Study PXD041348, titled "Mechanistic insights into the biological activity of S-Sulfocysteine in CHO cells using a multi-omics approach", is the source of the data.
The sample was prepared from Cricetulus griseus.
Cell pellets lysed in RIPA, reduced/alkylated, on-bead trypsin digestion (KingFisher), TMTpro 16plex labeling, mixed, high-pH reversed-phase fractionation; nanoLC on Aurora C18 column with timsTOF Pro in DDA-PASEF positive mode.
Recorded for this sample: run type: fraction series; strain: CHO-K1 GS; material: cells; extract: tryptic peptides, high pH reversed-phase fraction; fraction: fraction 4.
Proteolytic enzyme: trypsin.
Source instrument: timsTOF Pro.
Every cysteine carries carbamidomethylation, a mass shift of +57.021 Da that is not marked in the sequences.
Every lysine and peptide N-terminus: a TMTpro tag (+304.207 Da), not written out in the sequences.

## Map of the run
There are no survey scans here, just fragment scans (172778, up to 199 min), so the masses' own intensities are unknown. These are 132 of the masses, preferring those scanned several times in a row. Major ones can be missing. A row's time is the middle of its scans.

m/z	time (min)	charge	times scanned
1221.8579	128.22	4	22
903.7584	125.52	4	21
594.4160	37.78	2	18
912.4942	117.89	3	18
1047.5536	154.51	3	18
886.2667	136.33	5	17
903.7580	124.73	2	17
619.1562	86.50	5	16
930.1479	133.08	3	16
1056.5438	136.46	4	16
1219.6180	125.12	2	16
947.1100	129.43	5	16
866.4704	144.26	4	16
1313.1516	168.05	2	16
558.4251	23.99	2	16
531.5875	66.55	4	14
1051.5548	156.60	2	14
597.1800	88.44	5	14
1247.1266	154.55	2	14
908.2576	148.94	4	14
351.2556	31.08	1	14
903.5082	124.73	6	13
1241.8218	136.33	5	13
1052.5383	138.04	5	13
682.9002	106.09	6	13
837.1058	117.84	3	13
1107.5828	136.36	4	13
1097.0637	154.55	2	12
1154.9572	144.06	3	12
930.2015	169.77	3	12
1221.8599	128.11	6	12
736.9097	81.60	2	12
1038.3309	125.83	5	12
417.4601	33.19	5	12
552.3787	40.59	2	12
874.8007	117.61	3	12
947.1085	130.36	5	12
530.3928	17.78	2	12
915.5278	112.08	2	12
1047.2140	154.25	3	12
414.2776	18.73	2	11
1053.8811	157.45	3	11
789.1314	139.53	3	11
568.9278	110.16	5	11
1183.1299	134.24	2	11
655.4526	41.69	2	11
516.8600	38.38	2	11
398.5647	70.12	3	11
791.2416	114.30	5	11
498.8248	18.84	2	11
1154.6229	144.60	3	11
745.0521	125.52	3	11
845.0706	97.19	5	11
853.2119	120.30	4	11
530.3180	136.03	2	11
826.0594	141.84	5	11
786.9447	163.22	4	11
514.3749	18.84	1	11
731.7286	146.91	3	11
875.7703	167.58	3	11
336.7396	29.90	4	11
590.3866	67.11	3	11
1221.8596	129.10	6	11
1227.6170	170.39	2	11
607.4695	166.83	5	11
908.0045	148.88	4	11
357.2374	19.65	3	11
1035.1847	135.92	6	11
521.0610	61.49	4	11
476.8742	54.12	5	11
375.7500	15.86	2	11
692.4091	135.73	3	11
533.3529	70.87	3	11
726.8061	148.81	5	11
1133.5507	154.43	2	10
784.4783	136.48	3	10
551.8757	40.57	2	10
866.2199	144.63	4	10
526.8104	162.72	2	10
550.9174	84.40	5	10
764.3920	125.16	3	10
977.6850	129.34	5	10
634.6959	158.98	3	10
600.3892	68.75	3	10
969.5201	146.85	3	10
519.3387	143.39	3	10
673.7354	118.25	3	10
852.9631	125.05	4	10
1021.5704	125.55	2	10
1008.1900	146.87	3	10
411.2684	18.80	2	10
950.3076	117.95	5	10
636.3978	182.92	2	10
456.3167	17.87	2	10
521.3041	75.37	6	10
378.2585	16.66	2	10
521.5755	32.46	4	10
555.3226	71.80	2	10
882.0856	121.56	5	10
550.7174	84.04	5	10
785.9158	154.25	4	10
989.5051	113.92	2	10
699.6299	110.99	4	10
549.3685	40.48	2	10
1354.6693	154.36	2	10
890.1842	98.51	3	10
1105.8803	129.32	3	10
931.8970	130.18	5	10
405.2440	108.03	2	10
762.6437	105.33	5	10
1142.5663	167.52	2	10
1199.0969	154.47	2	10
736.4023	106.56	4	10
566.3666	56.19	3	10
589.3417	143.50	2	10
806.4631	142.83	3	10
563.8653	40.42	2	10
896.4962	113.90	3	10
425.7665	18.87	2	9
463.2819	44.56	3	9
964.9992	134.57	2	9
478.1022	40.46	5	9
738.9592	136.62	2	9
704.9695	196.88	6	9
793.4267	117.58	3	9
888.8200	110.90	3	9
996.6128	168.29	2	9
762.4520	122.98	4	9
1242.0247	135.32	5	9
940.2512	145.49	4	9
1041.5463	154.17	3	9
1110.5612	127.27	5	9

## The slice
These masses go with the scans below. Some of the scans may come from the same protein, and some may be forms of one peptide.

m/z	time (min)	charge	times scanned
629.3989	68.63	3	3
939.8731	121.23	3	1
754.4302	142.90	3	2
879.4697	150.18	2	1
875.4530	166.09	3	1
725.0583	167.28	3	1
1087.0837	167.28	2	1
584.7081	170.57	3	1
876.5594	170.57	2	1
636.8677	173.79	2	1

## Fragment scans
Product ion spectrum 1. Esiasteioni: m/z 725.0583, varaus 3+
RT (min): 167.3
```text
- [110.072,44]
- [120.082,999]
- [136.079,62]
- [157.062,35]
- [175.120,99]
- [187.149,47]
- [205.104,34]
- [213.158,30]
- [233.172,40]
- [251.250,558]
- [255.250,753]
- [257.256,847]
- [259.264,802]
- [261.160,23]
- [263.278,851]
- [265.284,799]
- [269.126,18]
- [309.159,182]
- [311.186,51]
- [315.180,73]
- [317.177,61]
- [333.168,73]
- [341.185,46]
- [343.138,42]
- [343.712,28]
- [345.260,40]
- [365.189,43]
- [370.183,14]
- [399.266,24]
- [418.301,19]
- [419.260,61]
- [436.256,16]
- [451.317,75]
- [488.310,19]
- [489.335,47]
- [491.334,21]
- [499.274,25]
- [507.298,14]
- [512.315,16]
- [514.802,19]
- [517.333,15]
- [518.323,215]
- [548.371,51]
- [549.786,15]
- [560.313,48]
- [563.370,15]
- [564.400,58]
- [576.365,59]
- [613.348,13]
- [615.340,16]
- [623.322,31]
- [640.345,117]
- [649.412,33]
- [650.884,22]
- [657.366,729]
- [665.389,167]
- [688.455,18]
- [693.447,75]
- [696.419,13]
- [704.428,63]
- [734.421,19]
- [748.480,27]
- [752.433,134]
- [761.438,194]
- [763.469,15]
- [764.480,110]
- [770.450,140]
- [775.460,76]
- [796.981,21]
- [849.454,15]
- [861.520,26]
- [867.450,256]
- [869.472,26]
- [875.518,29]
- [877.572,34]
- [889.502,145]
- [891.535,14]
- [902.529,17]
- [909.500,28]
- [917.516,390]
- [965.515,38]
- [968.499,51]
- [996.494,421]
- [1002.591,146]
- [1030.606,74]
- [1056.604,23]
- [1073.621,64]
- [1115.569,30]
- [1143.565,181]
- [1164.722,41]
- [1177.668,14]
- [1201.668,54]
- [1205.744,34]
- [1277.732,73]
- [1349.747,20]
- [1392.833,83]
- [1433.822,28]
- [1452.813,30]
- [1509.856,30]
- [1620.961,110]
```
Annotated peaks: 175.12: y1, 560.31: y5, 657.37: y6, 770.45: y7, 917.52: y8, 1030.61: y9, 1177.67: y10, 419.26: b1, 518.32: b2, 665.39: b3, 752.43: b4, 867.45: b5, 996.49: b6, 1143.57: b7, 640.35: y6-NH3, 507.30: y9-NH3^2, 734.42: b4-H2O, 849.45: b5-H2O, 968.50: a6, 1115.57: a7, 269.13: PGN internal, 120.08: imm F
Best candidate: NVFSDEFIFLPGNTLR
Confidence: 0.99
Runners-up: none
Protein: Dihydroxyacetone phosphate acyltransferase (Gnpat, A0A061IH46)

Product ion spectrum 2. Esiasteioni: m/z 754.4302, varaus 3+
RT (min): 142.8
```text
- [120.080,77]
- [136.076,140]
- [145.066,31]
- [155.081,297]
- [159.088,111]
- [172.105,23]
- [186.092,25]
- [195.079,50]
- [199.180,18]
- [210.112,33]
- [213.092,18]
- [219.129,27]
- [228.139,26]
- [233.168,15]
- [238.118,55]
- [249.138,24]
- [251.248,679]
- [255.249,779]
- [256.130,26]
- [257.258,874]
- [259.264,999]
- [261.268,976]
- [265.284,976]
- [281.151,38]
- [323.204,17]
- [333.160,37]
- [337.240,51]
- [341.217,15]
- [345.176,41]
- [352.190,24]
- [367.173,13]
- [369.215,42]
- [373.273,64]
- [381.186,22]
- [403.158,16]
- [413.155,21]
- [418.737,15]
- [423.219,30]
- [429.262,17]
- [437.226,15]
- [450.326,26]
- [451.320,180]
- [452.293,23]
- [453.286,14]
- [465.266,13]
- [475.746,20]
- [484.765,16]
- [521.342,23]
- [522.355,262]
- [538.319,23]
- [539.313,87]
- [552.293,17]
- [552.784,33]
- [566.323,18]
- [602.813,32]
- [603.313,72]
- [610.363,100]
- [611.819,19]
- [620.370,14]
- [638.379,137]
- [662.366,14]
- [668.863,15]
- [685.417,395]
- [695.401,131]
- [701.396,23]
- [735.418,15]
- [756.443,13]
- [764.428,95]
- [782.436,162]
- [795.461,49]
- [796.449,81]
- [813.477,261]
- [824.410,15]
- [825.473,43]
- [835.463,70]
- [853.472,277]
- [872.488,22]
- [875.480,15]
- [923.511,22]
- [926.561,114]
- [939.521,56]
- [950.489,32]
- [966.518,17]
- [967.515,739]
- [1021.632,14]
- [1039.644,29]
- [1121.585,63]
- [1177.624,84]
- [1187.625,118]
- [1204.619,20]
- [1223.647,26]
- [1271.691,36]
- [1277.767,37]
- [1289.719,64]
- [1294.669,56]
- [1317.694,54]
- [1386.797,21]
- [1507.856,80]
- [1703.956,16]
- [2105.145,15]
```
Annotated peaks: 451.32: y1, 522.36: y2, 685.42: y3, 813.48: y4, 926.56: y5, 1039.64: y6, 539.31: b2, 638.38: b3, 695.40: b4, 782.44: b5, 853.47: b6, 967.52: b7, 1121.59: b9, 795.46: y4-H2O, 796.45: y4-NH3, 620.37: b3-H2O, 764.43: b5-H2O, 835.46: b6-H2O, 950.49: b7-NH3, 1204.62: b10-H2O, 825.47: a6, 939.52: a7, 238.12: PGT-H2O internal, 256.13: PGT internal, 369.22: PGTL internal, 120.08: imm F, 136.08: imm Y
Best candidate: FSVGSANPGTLLQYAK
Confidence: 0.99
Runners-up: none
Protein: Dihydroxyacetone phosphate acyltransferase (Gnpat, A0A061IH46)

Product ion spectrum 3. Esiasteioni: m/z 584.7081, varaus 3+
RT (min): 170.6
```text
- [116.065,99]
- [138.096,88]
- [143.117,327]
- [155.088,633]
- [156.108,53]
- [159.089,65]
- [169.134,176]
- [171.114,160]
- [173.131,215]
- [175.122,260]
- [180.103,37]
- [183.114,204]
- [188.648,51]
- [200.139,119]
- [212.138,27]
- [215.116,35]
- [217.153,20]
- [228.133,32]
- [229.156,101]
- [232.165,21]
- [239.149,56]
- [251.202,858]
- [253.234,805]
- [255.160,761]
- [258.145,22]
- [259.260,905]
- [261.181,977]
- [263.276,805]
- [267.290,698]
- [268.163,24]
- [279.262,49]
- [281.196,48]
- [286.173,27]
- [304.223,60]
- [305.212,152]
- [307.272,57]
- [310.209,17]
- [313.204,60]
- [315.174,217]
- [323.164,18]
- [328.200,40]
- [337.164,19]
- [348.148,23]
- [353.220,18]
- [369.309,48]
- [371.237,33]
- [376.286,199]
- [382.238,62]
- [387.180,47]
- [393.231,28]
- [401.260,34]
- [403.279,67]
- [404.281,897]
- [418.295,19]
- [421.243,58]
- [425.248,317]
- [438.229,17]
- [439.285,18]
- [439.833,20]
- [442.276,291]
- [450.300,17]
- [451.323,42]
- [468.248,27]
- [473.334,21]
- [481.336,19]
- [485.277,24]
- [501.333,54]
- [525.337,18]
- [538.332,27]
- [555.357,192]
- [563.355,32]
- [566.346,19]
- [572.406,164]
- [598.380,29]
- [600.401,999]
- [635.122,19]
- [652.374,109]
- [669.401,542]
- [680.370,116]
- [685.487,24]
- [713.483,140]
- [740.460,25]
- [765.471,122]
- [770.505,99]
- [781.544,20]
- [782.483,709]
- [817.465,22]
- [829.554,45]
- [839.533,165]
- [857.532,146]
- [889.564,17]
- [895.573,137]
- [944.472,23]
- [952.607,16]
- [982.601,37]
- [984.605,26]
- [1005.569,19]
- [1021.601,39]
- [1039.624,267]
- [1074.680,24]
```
Annotated peaks: 442.28: y4, 555.36: y5, 669.40: y6, 782.48: y7, 895.57: y8, 982.60: y9, 1039.62: y10, 404.28: b1, 501.33: b2, 600.40: b3, 713.48: b4, 770.51: b5, 857.53: b6, 328.20: y3-NH3, 425.25: y4-NH3, 538.33: y5-NH3, 652.37: y6-NH3, 1021.60: y10-H2O, 839.53: b6-H2O, 952.61: b7-H2O, 376.29: a1, 473.33: a2, 572.41: a3, 685.49: a4, 258.15: LGS internal, 268.16: LPG internal, 310.21: PVL internal, 305.21: whole tag
Best candidate: VPVLGSLLNLPGIR
Confidence: 0.99
Runners-up: none
Protein: Golgi transport 1B (Golt1b, A0A8C2M6X5)

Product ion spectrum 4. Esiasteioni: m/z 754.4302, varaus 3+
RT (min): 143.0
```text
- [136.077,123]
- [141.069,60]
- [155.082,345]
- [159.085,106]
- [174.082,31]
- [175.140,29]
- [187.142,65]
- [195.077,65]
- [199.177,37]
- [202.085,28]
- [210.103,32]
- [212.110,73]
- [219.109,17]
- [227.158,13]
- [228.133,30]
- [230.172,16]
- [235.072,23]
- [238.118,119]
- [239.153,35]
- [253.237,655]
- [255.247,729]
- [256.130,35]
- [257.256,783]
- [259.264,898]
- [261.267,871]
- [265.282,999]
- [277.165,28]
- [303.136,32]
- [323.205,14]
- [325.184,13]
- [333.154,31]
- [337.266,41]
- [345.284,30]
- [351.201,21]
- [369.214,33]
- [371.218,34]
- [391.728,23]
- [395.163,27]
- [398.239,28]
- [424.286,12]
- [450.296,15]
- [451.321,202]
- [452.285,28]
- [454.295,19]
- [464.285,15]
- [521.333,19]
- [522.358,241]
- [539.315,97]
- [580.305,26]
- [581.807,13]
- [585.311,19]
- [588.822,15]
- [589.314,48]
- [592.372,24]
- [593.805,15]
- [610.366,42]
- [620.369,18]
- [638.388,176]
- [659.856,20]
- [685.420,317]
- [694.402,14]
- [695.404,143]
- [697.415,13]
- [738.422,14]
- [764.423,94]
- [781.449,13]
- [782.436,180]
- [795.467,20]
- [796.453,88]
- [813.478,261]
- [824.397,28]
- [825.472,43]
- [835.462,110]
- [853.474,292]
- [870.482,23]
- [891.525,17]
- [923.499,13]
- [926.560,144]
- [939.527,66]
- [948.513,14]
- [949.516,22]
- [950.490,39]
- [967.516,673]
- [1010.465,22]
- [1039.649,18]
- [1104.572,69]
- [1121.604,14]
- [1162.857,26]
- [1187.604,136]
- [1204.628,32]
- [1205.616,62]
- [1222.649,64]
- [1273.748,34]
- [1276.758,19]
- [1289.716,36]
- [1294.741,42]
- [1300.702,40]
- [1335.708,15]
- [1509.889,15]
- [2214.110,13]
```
The same precursor as scan 2 and at about the same time. Shared peaks include that scan's b6, b7, y1, y2, y3, y4, y5 and y6.
Annotated peaks: 451.32: y1, 522.36: y2, 685.42: y3, 813.48: y4, 926.56: y5, 1039.65: y6, 452.29: b1, 539.32: b2, 638.39: b3, 695.40: b4, 782.44: b5, 853.47: b6, 967.52: b7, 1222.65: b10, 795.47: y4-H2O, 796.45: y4-NH3, 1276.76: y9-H2O, 620.37: b3-H2O, 764.42: b5-H2O, 835.46: b6-H2O, 949.52: b7-H2O, 950.49: b7-NH3, 1104.57: b9-NH3, 1204.63: b10-H2O, 1205.62: b10-NH3, 424.29: a1, 939.53: a7, 238.12: PGT-H2O internal, 256.13: PGT internal, 369.21: PGTL internal, 136.08: imm Y
Best candidate: FSVGSANPGTLLQYAK
Confidence: 0.99
Runners-up: none
Protein: Dihydroxyacetone phosphate acyltransferase (Gnpat, A0A061IH46)

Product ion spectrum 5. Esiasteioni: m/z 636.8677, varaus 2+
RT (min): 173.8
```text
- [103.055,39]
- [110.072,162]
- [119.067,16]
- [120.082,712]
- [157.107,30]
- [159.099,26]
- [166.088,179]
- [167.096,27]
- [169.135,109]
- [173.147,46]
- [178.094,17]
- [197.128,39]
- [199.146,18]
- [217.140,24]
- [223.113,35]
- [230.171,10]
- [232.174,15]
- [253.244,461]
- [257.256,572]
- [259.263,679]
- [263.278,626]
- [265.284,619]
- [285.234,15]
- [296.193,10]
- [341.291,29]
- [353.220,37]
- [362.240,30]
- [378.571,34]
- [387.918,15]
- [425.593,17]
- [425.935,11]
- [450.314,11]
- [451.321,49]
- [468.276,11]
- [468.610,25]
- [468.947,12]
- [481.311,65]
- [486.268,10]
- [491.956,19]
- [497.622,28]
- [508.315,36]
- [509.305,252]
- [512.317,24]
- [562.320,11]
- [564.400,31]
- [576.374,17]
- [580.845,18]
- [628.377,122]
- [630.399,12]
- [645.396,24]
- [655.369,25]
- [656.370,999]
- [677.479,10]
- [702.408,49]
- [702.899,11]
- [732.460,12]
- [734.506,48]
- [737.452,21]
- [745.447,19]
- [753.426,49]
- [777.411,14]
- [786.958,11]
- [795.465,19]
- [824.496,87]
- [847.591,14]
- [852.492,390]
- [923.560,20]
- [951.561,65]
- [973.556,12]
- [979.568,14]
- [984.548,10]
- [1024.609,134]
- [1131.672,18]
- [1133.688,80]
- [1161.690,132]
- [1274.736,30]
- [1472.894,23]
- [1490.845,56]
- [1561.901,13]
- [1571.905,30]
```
Annotated peaks: 166.09: y1, 362.24: b1, 509.31: b2, 656.37: b3, 753.43: b4, 852.49: b5, 951.56: b6, 481.31: a2, 628.38: a3, 824.50: a5, 120.08: imm F
Best candidate: GFFPVVVGF
Confidence: 0.98
Runners-up: none
Protein: Golgi transport 1B (Golt1b, A0A8C2M6X5)

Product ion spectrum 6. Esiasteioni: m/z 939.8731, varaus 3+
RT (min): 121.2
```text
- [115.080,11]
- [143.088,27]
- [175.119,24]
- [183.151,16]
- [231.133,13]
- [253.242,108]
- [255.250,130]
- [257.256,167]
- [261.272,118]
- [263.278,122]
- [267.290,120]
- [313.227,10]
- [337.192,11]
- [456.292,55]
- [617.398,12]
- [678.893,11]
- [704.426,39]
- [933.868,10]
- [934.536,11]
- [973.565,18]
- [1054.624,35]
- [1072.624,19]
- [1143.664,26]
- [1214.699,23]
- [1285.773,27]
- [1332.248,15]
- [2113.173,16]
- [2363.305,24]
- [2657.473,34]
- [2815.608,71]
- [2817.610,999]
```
Annotated peaks: 175.12: y1, 456.29: y4, 617.40: b4, 704.43: b5, 973.57: b8, 1072.62: b9, 1143.66: b10, 1214.70: b11, 1054.62: b9-H2O, 933.87: prec-H2O^3, 2817.61: prec
Best candidate: LAGASPATVAAAAAVGSGSKDPLAR
Confidence: 0.90
Runners-up: none
Protein: Protein flightless-1 homolog (Flii, A0A9J7GCW7)

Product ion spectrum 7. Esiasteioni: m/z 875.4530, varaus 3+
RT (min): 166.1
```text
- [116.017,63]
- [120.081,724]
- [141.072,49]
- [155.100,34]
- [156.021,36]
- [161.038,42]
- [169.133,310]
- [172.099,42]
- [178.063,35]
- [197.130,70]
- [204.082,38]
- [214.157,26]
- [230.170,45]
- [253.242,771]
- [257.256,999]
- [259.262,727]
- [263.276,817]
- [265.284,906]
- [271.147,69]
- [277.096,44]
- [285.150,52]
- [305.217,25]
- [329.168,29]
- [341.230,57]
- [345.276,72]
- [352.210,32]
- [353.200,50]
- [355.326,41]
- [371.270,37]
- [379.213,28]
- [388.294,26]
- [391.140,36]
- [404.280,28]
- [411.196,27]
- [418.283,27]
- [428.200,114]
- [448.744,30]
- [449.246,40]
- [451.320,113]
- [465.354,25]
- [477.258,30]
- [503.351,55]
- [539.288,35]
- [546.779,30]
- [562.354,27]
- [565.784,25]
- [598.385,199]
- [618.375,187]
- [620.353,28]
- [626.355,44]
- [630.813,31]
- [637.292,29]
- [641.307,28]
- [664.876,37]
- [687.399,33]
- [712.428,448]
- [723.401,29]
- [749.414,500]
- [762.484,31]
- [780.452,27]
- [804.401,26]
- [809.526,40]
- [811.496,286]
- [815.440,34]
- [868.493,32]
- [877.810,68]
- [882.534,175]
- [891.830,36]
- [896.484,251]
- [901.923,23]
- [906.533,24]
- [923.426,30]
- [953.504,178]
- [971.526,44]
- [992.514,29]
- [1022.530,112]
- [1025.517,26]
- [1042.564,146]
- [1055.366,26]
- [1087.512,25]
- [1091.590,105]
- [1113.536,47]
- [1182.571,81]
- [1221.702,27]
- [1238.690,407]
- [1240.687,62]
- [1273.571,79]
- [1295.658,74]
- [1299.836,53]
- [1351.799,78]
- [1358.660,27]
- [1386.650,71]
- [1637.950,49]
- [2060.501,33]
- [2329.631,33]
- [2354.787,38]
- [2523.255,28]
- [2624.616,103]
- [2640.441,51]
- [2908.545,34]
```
Annotated peaks: 451.32: y1, 598.39: y2, 712.43: y3, 811.50: y4, 882.53: y5, 1042.56: y6, 1238.69: y8, 404.28: b1, 503.35: b2, 618.38: b3, 749.41: b4, 896.48: b5, 953.50: b6, 1113.54: b7, 1273.57: b8, 1386.65: b9, 868.49: a5, 1358.66: a9, 641.31: PVCAVN internal, 120.08: imm F
Best candidate: VVDMFGCCLPVCAVNFK
Confidence: 0.99
Runners-up: none
Protein: Chitobiosyldiphosphodolichol beta-mannosyltransferase (A0A8C2MH69)

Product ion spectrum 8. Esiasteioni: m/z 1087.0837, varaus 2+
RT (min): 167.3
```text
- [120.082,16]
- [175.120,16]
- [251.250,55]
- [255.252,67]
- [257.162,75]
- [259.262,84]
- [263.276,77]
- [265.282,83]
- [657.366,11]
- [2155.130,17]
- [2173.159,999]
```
Annotated peaks: 175.12: y1, 657.37: y6, 2173.16: prec, 120.08: imm F
Best candidate: NVFSDEFIFLPGNTLR
Confidence: 0.60
Runners-up: none
Protein: Dihydroxyacetone phosphate acyltransferase (Gnpat, A0A061IH46), if the peptide is right

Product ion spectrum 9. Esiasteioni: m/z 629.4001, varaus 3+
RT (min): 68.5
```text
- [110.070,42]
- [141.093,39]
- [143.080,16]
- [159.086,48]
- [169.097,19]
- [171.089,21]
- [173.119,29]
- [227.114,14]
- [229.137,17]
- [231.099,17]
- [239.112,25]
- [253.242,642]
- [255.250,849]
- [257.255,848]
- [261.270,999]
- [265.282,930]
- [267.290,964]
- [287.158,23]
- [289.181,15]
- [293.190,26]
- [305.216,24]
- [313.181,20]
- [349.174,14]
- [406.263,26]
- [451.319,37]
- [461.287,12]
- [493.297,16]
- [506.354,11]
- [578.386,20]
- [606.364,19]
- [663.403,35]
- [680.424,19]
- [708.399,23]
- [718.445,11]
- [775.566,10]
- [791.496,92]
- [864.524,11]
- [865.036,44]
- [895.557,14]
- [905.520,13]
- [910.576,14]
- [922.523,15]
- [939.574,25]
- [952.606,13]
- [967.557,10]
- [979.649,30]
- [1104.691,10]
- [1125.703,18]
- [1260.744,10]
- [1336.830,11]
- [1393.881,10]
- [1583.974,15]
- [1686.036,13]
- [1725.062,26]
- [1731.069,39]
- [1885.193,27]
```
Annotated peaks: 451.32: y1, 791.50: y5, 1393.88: y8, 406.26: b1, 493.30: b2, 663.40: b4, 718.45: b9^2, 578.39: a3, 305.22: whole tag
Best candidate: TSIGKPATAK
Confidence: 0.90
Runners-up: none
Protein: Dihydroxyacetone phosphate acyltransferase (Gnpat, A0A061IH46)

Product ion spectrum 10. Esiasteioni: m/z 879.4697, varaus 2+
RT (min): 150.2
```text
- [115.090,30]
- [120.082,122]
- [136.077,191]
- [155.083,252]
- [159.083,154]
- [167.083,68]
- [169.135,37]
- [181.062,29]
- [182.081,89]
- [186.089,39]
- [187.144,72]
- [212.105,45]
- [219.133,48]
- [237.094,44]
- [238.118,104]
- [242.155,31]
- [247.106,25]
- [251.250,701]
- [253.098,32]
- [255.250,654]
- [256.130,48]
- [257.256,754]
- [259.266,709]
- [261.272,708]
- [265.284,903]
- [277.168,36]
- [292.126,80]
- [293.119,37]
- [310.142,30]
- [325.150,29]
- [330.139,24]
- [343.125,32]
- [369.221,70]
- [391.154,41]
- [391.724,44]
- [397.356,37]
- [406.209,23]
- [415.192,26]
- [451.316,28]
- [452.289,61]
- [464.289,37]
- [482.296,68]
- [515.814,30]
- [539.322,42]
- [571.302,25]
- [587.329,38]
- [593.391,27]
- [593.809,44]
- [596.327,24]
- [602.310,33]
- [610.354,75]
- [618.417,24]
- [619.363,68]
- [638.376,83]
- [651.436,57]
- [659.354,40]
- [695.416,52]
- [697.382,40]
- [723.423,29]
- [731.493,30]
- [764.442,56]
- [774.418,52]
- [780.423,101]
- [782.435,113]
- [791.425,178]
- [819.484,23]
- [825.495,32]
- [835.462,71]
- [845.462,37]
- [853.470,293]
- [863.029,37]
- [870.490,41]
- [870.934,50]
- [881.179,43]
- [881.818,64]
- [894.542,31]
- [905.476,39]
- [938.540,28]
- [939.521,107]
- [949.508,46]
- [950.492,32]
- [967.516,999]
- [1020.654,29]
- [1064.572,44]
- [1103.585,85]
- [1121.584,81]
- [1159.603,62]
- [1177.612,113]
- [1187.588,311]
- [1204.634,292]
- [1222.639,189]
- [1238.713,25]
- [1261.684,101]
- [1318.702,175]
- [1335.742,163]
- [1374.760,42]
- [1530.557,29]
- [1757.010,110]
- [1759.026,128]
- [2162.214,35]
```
Compared with scan 2, this peptide measures about 503.34 Da lighter. The peaks in common include that scan's b2, b3, b4, b5, b6, b7 and b9. Shifted by that mass: that scan's y4 to 310.14 (y2 here).
Annotated peaks: 182.08: y1, 310.14: y2, 791.43: y7, 905.48: y8, 452.29: b1, 539.32: b2, 638.38: b3, 695.42: b4, 782.44: b5, 853.47: b6, 967.52: b7, 1064.57: b8, 1121.58: b9, 1222.64: b10, 1335.74: b11, 293.12: y2-NH3, 774.42: y7-NH3, 835.46: b6-H2O, 949.51: b7-H2O, 950.49: b7-NH3, 1103.59: b9-H2O, 1204.63: b10-H2O, 1318.70: b11-NH3, 939.52: a7, 238.12: PGT-H2O internal, 256.13: PGT internal, 330.14: GSAN internal, 482.30: PGTLL internal, 610.35: PGTLLQ internal, 120.08: imm F, 136.08: imm Y
Best candidate: FSVGSANPGTLLQY
Confidence: 0.99
Runners-up: none
Protein: Dihydroxyacetone phosphate acyltransferase (Gnpat, A0A061IH46)

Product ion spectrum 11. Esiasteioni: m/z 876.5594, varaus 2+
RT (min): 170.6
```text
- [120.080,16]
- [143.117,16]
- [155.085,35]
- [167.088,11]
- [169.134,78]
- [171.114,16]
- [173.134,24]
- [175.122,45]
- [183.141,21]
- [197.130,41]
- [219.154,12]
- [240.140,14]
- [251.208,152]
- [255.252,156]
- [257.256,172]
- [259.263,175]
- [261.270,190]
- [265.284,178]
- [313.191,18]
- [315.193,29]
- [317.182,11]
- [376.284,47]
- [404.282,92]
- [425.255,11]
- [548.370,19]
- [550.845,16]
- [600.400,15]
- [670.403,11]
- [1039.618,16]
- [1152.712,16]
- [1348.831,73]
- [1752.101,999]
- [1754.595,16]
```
Same neutral mass as scan 3, in a different charge state and at about the same time. The peaks in common include that scan's b1, b3 and y10.
Annotated peaks: 175.12: y1, 1039.62: y10, 1152.71: y11, 1348.83: y13, 404.28: b1, 600.40: b3, 425.26: y4-NH3, 376.28: a1, 1752.10: prec
Best candidate: VPVLGSLLNLPGIR
Confidence: 0.90
Runners-up: none
Protein: Golgi transport 1B (Golt1b, A0A8C2M6X5)

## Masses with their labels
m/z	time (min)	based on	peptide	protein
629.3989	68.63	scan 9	TSIGKPATAK	Gnpat
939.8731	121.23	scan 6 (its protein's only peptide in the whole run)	LAGASPATVAAAAAVGSGSKDPLAR	Flii (rests on one peptide)
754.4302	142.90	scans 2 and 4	FSVGSANPGTLLQYAK	Gnpat
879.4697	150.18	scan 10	FSVGSANPGTLLQY	Gnpat
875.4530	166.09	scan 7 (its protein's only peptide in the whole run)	VVDMFGCCLPVCAVNFK	Chitobiosyldiphosphodolichol beta-mannosyltransferase (A0A8C2MH69) (rests on one peptide)
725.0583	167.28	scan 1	NVFSDEFIFLPGNTLR	Gnpat
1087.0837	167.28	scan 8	NVFSDEFIFLPGNTLR (uncertain)	Gnpat, if the peptide is right
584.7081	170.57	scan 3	VPVLGSLLNLPGIR	Golt1b
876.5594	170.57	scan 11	VPVLGSLLNLPGIR	Golt1b
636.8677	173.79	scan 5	GFFPVVVGF	Golt1b

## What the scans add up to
- Scans 1, 2, 4, 9 and 10: 4 peptides of Dihydroxyacetone phosphate acyltransferase (Gnpat, A0A061IH46). These scans cover residues 11-26, 518-533 and 669-678 of its 679 residues. Scan 8 may belong here too.
- Scans 3, 5 and 11: 2 peptides of Golgi transport 1B (Golt1b, A0A8C2M6X5). These scans cover residues 100-108 and 112-125 of its 138 residues.